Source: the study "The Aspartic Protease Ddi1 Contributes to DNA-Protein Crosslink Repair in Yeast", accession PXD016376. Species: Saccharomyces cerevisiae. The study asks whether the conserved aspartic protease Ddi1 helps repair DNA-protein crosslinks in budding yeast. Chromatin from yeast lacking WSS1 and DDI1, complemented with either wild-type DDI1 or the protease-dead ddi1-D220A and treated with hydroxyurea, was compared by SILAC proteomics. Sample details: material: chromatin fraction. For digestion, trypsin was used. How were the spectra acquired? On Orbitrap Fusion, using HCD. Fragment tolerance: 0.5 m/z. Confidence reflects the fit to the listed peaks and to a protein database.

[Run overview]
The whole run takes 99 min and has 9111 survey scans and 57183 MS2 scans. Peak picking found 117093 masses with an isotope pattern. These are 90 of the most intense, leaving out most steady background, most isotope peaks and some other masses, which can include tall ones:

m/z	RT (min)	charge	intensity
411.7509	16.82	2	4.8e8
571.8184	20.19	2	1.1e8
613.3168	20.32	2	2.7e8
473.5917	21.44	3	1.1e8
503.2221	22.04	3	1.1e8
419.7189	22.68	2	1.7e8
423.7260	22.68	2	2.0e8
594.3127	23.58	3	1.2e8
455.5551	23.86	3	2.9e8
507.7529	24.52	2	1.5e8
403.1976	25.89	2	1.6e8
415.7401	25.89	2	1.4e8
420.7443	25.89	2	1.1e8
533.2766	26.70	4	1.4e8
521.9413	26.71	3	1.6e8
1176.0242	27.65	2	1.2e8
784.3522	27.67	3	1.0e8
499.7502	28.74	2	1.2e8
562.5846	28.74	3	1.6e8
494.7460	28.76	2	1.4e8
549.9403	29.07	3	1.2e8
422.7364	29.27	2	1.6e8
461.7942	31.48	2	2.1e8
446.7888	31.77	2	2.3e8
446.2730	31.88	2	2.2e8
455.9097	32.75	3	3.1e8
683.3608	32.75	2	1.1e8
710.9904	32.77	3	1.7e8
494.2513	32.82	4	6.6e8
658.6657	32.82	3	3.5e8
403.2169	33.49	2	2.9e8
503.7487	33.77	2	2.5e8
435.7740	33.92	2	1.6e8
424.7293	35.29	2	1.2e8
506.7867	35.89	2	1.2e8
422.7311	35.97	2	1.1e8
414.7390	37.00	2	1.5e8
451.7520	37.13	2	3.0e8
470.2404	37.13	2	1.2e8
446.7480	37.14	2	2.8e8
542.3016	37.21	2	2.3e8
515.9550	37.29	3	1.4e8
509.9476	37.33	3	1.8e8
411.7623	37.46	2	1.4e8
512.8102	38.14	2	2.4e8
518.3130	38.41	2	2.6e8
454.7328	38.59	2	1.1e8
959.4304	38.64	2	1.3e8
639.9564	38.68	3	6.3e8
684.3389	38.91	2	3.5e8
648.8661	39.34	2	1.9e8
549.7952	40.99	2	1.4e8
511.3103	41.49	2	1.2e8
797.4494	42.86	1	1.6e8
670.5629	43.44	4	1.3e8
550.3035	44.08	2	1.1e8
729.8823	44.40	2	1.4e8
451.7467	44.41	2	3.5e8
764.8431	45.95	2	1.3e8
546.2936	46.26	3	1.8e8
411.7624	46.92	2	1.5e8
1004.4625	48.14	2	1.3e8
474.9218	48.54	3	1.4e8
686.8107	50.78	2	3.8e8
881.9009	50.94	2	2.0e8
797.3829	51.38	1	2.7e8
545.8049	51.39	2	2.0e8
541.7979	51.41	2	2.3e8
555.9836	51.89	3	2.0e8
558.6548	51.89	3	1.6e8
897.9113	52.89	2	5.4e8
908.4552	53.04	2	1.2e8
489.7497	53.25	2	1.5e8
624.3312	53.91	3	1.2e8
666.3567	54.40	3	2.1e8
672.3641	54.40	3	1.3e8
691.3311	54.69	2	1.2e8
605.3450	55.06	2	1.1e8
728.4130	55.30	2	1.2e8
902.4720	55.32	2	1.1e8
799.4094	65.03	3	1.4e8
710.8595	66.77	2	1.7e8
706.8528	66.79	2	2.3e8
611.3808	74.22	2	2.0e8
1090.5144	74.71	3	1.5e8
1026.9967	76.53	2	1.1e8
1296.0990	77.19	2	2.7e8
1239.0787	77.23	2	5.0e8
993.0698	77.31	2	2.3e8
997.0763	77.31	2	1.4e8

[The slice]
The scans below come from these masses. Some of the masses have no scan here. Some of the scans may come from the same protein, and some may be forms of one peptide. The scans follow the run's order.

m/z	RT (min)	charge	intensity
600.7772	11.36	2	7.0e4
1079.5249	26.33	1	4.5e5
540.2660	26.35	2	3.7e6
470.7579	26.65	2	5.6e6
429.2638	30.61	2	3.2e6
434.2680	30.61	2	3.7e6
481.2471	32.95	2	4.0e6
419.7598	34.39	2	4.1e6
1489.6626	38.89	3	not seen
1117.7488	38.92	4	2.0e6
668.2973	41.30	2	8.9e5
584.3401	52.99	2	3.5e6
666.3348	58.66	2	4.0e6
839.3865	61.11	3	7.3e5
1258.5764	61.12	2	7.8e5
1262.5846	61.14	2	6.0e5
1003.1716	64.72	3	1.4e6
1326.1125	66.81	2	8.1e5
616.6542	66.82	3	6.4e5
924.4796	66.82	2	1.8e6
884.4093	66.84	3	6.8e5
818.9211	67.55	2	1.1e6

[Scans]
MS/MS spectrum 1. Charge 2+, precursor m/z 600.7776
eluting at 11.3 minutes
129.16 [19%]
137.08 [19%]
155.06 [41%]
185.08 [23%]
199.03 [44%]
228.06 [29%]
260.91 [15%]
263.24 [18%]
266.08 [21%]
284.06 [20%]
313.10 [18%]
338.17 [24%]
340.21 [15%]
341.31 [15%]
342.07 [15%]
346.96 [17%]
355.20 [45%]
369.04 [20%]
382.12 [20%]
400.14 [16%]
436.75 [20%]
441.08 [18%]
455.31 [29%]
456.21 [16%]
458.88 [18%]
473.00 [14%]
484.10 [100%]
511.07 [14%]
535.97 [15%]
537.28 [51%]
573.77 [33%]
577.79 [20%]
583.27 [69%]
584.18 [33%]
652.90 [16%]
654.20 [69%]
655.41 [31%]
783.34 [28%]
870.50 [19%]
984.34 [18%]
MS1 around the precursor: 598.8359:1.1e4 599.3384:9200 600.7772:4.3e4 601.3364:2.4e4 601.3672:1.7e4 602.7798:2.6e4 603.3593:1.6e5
Interpretation: ESNSEAVEAEK[+8.0142]
Reliability: 99%
Protein: Coatomer subunit beta' (SEC27, P41811)
Fragment annotation:
484.10	y4
654.20	y6
583.27	y5
355.20	y3
199.03	b2-H2O
155.06	y1
584.18	y5+i
783.34	y7
338.17	y3-NH3
266.08	y2-H2O
284.06	y2
870.50	y8
137.08	y1-H2O
984.34	y9
313.10	b3-H2O
400.14	b4-H2O

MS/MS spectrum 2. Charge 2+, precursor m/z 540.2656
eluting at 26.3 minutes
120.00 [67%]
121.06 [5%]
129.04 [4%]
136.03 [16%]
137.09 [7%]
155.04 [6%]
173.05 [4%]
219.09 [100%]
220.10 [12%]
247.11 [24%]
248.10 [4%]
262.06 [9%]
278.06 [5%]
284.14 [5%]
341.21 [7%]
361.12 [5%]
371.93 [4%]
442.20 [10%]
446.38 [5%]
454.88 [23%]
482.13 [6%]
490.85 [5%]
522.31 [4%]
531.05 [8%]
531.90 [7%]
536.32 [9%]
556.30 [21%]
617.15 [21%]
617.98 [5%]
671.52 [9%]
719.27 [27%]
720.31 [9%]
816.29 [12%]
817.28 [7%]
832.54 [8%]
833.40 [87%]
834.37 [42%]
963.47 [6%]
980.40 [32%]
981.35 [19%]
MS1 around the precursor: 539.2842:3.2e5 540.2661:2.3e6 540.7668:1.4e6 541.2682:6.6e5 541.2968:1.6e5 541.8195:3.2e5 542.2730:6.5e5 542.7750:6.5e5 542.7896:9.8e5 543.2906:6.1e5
Interpretation: VFNYNTGEK[+8.0142]
Reliability: 99%
Protein: Coatomer subunit beta' (SEC27, P41811)
Fragment annotation:
219.09	a2
833.40	y7
120.00	immonium F
834.37	y7+i
980.40	y8
719.27	y6
247.11	b2
556.30	y5
981.35	y8+i
136.03	immonium Y
816.29	y7-NH3
442.20	y4
720.31	y6+i
341.21	y3
817.28	y7-NH3+i
963.47	y8-NH3
155.04	y1
361.12	b3
490.85	y8²⁺
284.14	y2

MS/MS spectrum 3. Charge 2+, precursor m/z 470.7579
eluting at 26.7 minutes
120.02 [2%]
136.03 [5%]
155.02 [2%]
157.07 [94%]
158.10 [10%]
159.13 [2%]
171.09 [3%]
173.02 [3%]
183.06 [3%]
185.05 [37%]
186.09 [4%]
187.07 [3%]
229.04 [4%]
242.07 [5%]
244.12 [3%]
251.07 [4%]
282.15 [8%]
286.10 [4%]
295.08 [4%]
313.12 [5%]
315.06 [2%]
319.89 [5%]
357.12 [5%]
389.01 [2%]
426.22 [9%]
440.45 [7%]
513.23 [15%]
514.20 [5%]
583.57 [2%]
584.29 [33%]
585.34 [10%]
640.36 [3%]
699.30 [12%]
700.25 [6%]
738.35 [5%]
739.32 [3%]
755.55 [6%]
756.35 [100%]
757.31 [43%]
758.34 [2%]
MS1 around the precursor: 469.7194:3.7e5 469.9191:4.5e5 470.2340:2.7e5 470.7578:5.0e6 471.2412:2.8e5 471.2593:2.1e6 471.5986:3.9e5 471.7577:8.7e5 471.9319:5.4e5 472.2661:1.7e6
Interpretation: ALGDASLQR[+10.0083]
Reliability: 99%
Protein: Coatomer subunit beta' (SEC27, P41811)
Fragment annotation:
756.35	y7
157.07	a2
757.31	y7+i
185.05	y1 or b2
584.29	y5
513.23	y4
699.30	y6
585.34	y5+i
426.22	y3
700.25	y6+i
313.12	y2
514.20	y4+i
242.07	b3
357.12	b4
295.08	y2-H2O

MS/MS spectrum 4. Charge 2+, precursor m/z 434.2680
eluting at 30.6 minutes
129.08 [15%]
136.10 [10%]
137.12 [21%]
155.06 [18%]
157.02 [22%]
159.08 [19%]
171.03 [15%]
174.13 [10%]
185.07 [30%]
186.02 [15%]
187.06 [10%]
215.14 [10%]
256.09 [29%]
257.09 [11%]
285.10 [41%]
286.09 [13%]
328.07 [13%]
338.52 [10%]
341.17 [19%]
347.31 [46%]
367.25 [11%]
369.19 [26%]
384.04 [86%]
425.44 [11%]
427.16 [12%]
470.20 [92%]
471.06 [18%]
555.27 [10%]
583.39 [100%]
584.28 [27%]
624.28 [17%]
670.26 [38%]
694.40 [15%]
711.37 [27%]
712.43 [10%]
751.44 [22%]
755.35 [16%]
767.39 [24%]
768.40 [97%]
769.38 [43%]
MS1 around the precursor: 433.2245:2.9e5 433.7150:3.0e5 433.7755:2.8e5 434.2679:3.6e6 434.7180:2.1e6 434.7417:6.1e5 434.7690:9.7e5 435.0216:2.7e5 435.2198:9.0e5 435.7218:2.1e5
Interpretation: VGQLTLAR[+10.0083]
Reliability: 99%
Protein: Coatomer subunit beta' (SEC27, P41811)
Fragment annotation:
583.39	y5
768.40	y7
470.20	y4
769.38	y7+i
285.10	b3
185.07	y1
256.09	y2
584.28	y5+i
711.37	y6
369.19	y3
157.02	b2
471.06	y4+i
694.40	y6-NH3
129.08	a2
425.44	p-H2O²⁺
712.43	y6+i

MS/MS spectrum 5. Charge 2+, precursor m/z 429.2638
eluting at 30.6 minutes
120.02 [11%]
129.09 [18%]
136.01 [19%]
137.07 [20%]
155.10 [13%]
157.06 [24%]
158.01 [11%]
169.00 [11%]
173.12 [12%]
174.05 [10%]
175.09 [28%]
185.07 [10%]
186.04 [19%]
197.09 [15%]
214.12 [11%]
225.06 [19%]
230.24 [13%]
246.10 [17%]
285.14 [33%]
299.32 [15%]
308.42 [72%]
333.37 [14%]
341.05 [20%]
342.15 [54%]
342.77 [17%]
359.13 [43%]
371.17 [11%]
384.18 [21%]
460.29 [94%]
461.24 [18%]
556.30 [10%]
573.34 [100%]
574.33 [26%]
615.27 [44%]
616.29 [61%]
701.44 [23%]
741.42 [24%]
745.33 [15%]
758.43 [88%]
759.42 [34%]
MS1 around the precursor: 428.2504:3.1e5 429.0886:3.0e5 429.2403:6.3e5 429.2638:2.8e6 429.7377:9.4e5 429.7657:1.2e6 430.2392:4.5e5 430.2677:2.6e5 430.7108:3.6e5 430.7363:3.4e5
Compared with scan 4, the neutral mass is about 10.01 Da lighter. The peaks in common include scan 4's b2 and b3. Moved by the same mass: scan 4's y1 to 175.09, y2 to 246.10, y3 to 359.13, y4 to 460.29, y5 to 573.34.
Interpretation: VGQLTLAR
Reliability: 99%
Protein: Coatomer subunit beta' (SEC27, P41811)
Fragment annotation:
573.34	y5
460.29	y4
758.43	y7
342.15	y3-NH3 or y6-H2O²⁺
359.13	y3
759.42	y7+i
285.14	b3
175.09	y1
574.33	y5+i
741.42	y7-NH3
157.06	b2
701.44	y6
461.24	y4+i
129.09	a2
246.10	y2
556.30	y5-NH3

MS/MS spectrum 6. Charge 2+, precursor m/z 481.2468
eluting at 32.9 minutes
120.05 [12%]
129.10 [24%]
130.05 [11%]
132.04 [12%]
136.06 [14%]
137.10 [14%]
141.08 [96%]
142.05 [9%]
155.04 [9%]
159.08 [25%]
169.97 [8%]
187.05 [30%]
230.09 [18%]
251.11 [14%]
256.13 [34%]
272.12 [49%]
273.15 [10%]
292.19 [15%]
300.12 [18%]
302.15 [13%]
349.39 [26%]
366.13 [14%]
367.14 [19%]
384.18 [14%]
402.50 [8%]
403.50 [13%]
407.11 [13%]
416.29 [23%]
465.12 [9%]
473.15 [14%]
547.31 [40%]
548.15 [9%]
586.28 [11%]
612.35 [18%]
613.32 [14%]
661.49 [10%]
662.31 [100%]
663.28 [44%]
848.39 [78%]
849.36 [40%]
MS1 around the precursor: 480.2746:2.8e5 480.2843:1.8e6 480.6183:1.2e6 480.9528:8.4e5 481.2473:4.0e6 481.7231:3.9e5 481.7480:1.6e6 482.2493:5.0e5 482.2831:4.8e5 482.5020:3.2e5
Interpretation: IWDYQTK[+8.0142]
Reliability: 99%
Protein: Coatomer subunit beta' (SEC27, P41811)
Fragment annotation:
662.31	y5
848.39	y6
272.12	a2
663.28	y5+i
547.31	y4
849.36	y6+i
256.13	y2
159.08	immonium W
367.14	y3-NH3
300.12	b2
136.06	immonium Y
384.18	y3
155.04	y1
548.15	y4+i

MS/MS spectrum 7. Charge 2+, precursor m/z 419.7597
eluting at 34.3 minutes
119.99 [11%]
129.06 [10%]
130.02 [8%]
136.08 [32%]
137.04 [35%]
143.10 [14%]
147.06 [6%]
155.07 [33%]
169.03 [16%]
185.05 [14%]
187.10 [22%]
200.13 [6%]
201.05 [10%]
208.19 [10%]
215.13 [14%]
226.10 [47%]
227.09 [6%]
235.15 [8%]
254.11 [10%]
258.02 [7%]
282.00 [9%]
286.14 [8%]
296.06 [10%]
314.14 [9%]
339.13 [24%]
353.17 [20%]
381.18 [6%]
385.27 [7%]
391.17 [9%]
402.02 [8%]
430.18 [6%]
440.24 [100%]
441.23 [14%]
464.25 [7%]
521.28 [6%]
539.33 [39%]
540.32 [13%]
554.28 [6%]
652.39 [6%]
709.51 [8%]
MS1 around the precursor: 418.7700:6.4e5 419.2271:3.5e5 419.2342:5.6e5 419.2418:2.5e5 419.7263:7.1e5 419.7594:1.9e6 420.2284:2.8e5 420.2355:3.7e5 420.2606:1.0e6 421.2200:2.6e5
Interpretation: EGLVTLAK[+8.0142]
Reliability: 99%
Protein: Coatomer subunit beta' (SEC27, P41811)
Fragment annotation:
440.24	y4
226.10	y2
539.33	y5
137.04	y1-H2O
155.07	y1
339.13	y3
187.10	b2
169.03	b2-H2O
441.23	y4+i
540.32	y5+i
208.19	y2-H2O
282.00	b3-H2O
709.51	y7
381.18	b4-H2O
652.39	y6
521.28	y5-H2O

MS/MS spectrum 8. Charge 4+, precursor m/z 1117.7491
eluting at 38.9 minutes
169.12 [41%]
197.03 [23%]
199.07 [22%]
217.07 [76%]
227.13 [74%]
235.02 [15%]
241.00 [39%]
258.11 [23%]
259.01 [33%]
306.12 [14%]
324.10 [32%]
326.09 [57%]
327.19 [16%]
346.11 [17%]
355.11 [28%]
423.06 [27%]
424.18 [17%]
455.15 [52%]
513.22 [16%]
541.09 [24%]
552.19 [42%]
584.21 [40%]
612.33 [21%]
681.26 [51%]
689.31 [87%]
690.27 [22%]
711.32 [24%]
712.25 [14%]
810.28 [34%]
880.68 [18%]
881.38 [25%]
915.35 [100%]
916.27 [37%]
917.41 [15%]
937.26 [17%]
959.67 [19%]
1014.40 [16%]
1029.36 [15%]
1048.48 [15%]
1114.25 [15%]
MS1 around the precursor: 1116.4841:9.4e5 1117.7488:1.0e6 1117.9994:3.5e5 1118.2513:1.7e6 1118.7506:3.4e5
Interpretation: ESNSEAVEAEKKEEEAPQQQQSEQQPEQGEAVPEPVEEES selected as M+1
Reliability: 60%
Not ruled out: other, probability 40%
Protein: Coatomer subunit beta' (SEC27, P41811), if the peptide is right
Fragment annotation:
915.35	y8
689.31	y6
217.07	b2
916.27	y8+i
881.38	b16²⁺
690.27	y6+i
199.07	b2-H2O
346.11	y3-H2O
1014.40	y9
1029.36	b10-NH3
235.02	y2

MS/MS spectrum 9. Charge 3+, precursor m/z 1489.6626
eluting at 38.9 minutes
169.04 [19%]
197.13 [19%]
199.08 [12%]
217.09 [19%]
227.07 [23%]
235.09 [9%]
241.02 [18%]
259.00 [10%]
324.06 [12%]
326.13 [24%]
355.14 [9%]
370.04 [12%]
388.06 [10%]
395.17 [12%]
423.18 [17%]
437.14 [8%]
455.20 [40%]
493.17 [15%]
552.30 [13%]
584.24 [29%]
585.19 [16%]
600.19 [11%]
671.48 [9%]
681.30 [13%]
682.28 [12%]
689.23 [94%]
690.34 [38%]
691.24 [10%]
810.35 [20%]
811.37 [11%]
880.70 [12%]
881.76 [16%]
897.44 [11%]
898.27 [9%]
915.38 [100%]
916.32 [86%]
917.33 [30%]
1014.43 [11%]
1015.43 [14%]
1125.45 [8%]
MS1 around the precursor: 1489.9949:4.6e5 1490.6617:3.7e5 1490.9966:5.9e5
Interpretation: ESNSEAVEAEKKEEEAPQQQQSEQQPEQGEAVPEPVEEES
Reliability: 60%
Not ruled out: other, probability 40%
Protein: Coatomer subunit beta' (SEC27, P41811), if the peptide is right
Fragment annotation:
915.38	y8
689.23	y6
690.34	y6+i
217.09	b2
493.17	y4
199.08	b2-H2O
1014.43	y9
897.44	y8-H2O
600.19	b6-H2O
235.09	y2

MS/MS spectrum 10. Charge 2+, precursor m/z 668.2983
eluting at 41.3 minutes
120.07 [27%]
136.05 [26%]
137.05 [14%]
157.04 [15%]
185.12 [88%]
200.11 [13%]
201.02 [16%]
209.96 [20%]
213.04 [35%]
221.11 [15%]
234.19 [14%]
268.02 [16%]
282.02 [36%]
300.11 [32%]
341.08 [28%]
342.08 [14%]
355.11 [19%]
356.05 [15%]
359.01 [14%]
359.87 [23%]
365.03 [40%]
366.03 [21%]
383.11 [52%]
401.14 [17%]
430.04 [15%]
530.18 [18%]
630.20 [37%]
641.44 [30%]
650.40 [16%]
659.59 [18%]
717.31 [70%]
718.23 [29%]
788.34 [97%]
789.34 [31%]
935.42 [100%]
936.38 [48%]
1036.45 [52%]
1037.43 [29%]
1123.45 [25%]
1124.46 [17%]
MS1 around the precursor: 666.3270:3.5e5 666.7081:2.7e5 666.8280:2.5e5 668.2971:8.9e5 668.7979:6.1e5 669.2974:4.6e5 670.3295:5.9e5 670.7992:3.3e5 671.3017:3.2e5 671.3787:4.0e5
Interpretation: DPSTFASGC[+57.0215]LDR[+10.0083]
Reliability: 99%
Protein: Coatomer subunit beta' (SEC27, P41811)
Fragment annotation:
935.42	y8
788.34	y7
185.12	y1 or a2
717.31	y6
383.11	b4-H2O
1036.45	y9
936.38	y8+i
630.20	y5
282.02	b3-H2O
213.04	b2
300.11	y2 or b3
789.34	y7+i
718.23	y6+i
1037.43	y9+i
120.07	immonium F
1123.45	y10
530.18	b5-H2O
659.59	p-H2O²⁺
1124.46	y10+i
401.14	b4

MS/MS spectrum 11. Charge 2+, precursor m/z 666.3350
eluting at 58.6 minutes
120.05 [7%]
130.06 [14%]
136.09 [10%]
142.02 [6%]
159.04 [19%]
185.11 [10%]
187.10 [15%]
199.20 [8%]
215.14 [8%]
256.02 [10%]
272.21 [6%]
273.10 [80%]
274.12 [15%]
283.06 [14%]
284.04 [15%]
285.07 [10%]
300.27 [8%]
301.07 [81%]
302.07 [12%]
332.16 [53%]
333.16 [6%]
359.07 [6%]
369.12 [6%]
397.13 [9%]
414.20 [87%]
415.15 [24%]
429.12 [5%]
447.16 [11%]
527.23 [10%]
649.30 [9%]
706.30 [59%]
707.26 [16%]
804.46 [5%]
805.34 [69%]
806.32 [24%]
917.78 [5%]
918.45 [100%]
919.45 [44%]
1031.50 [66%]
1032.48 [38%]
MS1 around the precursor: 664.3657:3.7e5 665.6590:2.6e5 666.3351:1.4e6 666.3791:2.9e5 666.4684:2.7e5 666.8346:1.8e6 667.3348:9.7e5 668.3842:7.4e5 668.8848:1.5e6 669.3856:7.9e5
Interpretation: NWIIVGSDDFR[+10.0083]
Reliability: 99%
Protein: Coatomer subunit beta' (SEC27, P41811)
Fragment annotation:
918.45	y8
414.20	b3
301.07	b2
273.10	a2
805.34	y7
1031.50	y9
706.30	y6
332.16	y2
919.45	y8+i
1032.48	y9+i
806.32	y7+i
415.15	b3+i
159.04	immonium W
707.26	y6+i
284.04	b2-NH3
283.06	b2-H2O
447.16	y3
527.23	b4
185.11	y1
397.13	b3-NH3
649.30	y5
120.05	immonium F
429.12	y3-H2O

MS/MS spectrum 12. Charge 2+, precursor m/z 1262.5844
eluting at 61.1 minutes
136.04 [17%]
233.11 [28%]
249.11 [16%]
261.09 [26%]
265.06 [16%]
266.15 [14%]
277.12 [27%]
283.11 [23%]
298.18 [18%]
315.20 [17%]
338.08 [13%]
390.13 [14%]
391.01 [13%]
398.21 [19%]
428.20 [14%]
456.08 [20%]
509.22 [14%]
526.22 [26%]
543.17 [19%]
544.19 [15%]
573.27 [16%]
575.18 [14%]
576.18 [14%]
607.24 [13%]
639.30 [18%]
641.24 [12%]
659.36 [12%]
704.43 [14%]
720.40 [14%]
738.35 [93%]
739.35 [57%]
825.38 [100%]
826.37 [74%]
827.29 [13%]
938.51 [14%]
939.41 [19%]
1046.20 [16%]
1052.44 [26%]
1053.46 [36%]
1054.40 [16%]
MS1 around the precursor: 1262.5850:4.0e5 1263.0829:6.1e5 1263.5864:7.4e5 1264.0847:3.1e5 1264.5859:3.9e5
Interpretation: FLEGQEYYEEALNISPDQDQK[+8.0142]
Reliability: 99%
Protein: Coatomer subunit beta' (SEC27, P41811)
Fragment annotation:
825.38	y7
738.35	y6
739.35	y6+i
233.11	a2
261.09	b2
526.22	y4
1052.44	y9
283.11	y2
398.21	y3
136.04	immonium Y
265.06	y2-H2O
390.13	b3
509.22	y4-NH3
938.51	y8
575.18	b5
704.43	b6
641.24	y5

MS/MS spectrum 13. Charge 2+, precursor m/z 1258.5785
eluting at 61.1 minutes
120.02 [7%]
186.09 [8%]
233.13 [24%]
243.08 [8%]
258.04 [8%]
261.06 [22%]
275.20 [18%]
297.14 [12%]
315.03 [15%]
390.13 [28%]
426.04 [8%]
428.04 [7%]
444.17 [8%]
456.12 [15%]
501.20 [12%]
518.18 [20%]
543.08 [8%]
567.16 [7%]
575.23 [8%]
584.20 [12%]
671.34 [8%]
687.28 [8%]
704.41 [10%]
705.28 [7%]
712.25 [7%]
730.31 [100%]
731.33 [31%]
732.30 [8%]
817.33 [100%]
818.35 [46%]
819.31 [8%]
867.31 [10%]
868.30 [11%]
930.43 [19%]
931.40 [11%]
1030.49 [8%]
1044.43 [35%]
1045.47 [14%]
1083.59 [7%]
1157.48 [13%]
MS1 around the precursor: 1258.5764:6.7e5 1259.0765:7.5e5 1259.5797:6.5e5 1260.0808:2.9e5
Compared with scan 12, the neutral mass is about 8.01 Da lighter. The peaks in common include that scan's b2, b5 and b6. Shifted by that mass: scan 12's y2 to 275.20, y4 to 518.18, y6 to 730.31, y7 to 817.33, y8 to 930.43.
Interpretation: FLEGQEYYEEALNISPDQDQK
Reliability: 99%
Protein: Coatomer subunit beta' (SEC27, P41811)
Fragment annotation:
730.31	y6
817.33	y7
818.35	y7+i
1044.43	y9
731.33	y6+i
390.13	y3 or b3
233.13	a2
261.06	b2
518.18	y4
930.43	y8
275.20	y2
1045.47	y9+i
1157.48	y10
501.20	y4-NH3
931.40	y8+i
704.41	b6
867.31	b7
243.08	b2-H2O
258.04	y2-NH3
575.23	b5
1030.49	b8
687.28	b6-NH3
712.25	y6-H2O

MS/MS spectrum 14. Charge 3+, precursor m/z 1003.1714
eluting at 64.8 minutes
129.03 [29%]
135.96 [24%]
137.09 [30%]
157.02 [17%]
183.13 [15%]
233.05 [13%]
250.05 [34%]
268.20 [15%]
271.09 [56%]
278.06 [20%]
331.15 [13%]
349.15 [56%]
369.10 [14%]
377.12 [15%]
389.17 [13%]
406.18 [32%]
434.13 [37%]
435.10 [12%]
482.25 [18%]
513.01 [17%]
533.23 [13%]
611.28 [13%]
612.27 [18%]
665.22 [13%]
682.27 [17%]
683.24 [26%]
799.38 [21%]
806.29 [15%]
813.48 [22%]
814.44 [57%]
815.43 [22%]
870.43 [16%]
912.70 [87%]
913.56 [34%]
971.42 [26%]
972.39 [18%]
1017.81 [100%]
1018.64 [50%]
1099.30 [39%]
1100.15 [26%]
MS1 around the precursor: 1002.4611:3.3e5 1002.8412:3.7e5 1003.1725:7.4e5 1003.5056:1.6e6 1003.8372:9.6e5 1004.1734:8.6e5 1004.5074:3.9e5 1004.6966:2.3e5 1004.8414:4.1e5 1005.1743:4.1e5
Interpretation: GVNYVDYYPLPDK[+8.0142]PYMITASDDLTIK[+8.0142]
Reliability: 99%
Protein: Coatomer subunit beta' (SEC27, P41811)
Fragment annotation:
1017.81	y18²⁺
912.70	y16²⁺
271.09	b3
1099.30	y19²⁺
434.13	b4
250.05	y2-H2O
406.18	a4 or b7²⁺
137.09	y1-H2O
129.03	a2
971.42	y9
135.96	immonium Y
799.38	y7
482.25	y4
972.39	y9+i
157.02	b2
870.43	y8
806.29	y14²⁺ or b14-H2O²⁺
268.20	y2
369.10	y3
533.23	b5
435.10	b4+i

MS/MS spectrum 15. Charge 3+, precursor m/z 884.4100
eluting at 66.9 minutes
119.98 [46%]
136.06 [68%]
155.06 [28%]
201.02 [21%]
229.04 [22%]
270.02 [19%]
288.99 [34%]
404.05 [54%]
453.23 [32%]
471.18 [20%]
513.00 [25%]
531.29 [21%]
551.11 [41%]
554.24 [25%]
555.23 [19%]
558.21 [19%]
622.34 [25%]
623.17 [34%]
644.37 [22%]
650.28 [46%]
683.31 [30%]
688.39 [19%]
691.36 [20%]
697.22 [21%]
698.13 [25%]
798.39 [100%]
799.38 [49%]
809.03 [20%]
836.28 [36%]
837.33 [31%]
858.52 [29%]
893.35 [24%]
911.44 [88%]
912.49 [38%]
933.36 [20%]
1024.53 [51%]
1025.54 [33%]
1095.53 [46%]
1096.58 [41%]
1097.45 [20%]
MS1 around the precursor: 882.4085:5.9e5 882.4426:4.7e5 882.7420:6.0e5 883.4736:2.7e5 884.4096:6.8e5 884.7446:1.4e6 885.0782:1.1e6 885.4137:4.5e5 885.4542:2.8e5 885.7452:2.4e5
Interpretation: C[+57.0215]QDFVWGPDSNSYALIDETGQIK[+8.0142]
Reliability: 99%
Protein: Coatomer subunit beta' (SEC27, P41811)
Fragment annotation:
798.39	y7
911.44	y8
136.06	immonium Y
404.05	b3
1024.53	y9
799.38	y7+i
650.28	b5
119.98	immonium F
1095.53	y10
551.11	b4
912.49	y8+i
836.28	b6
288.99	b2
1025.54	y9+i
453.23	y4
683.31	y6
155.06	y1
513.00	y9²⁺
554.24	y5
893.35	b7
697.22	b12²⁺
688.39	b12-H2O²⁺

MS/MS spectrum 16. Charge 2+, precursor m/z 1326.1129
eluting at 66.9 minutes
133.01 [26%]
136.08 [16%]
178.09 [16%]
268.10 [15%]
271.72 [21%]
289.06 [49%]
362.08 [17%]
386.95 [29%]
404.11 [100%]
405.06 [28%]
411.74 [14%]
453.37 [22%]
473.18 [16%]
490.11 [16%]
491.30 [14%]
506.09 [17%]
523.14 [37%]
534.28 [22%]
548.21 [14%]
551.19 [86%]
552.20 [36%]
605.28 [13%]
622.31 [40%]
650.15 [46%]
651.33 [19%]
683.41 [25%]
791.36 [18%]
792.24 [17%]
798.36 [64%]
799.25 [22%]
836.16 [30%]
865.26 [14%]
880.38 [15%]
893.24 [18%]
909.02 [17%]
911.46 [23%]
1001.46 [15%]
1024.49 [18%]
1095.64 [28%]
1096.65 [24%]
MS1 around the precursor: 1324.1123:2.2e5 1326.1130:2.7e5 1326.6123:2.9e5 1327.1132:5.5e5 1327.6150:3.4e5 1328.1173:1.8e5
Same neutral mass as scan 15, in a different charge state and at about the same time. Shared peaks include scan 15's b6, b7, y4, y6, y7, y8, y9 and y10.
Interpretation: C[+57.0215]QDFVWGPDSNSYALIDETGQIK[+8.0142]
Reliability: 99%
Protein: Coatomer subunit beta' (SEC27, P41811)
Fragment annotation:
404.11	b3
551.19	b4
798.36	y7
289.06	b2
650.15	b5
622.31	a5
523.14	a4
552.20	b4+i
836.16	b6
386.95	b3-NH3
1095.64	y10
405.06	b3+i
133.01	a1
683.41	y6
1096.65	y10+i
911.46	y8
534.28	b4-NH3
799.25	y7+i
453.37	y4
651.33	b5+i
1024.49	y9
893.24	b7
136.08	immonium Y
268.10	y2
1001.46	y18²⁺
865.26	a7

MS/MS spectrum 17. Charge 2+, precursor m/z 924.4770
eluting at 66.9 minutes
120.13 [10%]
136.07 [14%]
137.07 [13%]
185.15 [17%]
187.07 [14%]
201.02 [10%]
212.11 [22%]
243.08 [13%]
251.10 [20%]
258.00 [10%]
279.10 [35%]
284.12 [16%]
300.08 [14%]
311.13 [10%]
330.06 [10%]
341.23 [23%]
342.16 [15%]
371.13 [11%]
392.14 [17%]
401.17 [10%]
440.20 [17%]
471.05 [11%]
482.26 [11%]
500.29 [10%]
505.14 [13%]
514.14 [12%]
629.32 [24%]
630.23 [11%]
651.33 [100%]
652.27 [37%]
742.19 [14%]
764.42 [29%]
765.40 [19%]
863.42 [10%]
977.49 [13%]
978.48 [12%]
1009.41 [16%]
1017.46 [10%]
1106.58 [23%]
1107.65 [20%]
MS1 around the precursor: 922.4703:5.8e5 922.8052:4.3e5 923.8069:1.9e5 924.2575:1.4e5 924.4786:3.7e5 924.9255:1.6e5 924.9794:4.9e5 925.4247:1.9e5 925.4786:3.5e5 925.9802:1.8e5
Interpretation: GEIEEAIENVLPNVEGK[+8.0142]
Reliability: 98%
Protein: Coatomer subunit beta' (SEC27, P41811)
Fragment annotation:
651.33	y6
652.27	y6+i
764.42	y7
629.32	b6
1106.58	y10
341.23	y3
212.11	y2
1107.65	y10+i
440.20	y4
742.19	b7
300.08	b3
187.07	b2
977.49	y9
630.23	b6+i
401.17	a4
863.42	y8

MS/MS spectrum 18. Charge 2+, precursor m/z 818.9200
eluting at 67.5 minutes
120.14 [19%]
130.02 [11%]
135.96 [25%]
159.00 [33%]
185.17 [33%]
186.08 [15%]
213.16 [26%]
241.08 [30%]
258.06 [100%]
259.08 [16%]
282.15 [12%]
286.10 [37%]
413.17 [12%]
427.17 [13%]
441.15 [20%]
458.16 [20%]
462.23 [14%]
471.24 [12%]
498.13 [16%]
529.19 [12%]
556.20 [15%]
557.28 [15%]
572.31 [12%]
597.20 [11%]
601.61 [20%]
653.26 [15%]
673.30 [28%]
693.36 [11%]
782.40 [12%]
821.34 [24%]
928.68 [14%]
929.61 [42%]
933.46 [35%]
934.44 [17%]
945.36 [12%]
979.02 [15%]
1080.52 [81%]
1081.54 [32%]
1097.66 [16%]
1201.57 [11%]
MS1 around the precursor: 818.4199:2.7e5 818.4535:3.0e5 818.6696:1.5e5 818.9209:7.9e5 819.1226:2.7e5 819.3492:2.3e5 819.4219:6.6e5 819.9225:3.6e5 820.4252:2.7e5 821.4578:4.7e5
Interpretation: WVGDVFIFTTATNR[+10.0083]
Reliability: 99%
Protein: Coatomer subunit beta' (SEC27, P41811)
Fragment annotation:
258.06	a2
1080.52	y9
286.10	b2
933.46	y8
185.17	y1
1081.54	y9+i
673.30	y6
458.16	b4
441.15	b4-NH3
120.14	immonium F
934.44	y8+i
557.28	b5
471.24	y4
572.31	y5
282.15	y2-NH3
529.19	a5

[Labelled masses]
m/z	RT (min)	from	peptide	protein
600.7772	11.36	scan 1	ESNSEAVEAEK[+8.0142]	SEC27
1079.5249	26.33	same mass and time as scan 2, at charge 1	VFNYNTGEK[+8.0142]	SEC27
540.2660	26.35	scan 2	VFNYNTGEK[+8.0142]	SEC27
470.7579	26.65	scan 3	ALGDASLQR[+10.0083]	SEC27
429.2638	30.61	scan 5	VGQLTLAR	SEC27
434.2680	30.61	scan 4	VGQLTLAR[+10.0083]	SEC27
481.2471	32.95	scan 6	IWDYQTK[+8.0142]	SEC27
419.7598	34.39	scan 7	EGLVTLAK[+8.0142]	SEC27
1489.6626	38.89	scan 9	ESNSEAVEAEKKEEEAPQQQQSEQQPEQGEAVPEPVEEES (uncertain)	SEC27, if the peptide is right
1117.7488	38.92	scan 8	ESNSEAVEAEKKEEEAPQQQQSEQQPEQGEAVPEPVEEES selected as M+1 (uncertain)	SEC27, if the peptide is right
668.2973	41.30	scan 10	DPSTFASGC[+57.0215]LDR[+10.0083]	SEC27
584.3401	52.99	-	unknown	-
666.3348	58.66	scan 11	NWIIVGSDDFR[+10.0083]	SEC27
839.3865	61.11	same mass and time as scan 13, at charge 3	FLEGQEYYEEALNISPDQDQK	SEC27
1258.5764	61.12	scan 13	FLEGQEYYEEALNISPDQDQK	SEC27
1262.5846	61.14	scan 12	FLEGQEYYEEALNISPDQDQK[+8.0142]	SEC27
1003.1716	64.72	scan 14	GVNYVDYYPLPDK[+8.0142]PYMITASDDLTIK[+8.0142]	SEC27
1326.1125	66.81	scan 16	C[+57.0215]QDFVWGPDSNSYALIDETGQIK[+8.0142]	SEC27
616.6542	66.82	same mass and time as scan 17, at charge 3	GEIEEAIENVLPNVEGK[+8.0142]	SEC27
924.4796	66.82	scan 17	GEIEEAIENVLPNVEGK[+8.0142]	SEC27
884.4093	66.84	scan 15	C[+57.0215]QDFVWGPDSNSYALIDETGQIK[+8.0142]	SEC27
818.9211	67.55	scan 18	WVGDVFIFTTATNR[+10.0083]	SEC27

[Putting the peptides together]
- Scans 1, 2, 3, 4, 5, 6, 7, 10, 11, 12, 13, 14, 15, 16, 17 and 18: 13 peptides of Coatomer subunit beta' (SEC27, P41811). These scans cover residues 68-78, 81-89, 152-163, 186-218, 395-417, 541-554, 613-629, 638-658, 665-672, 686-694, 724-731 and 850-860 of its 889 residues. Scans 8 and 9 may belong here too.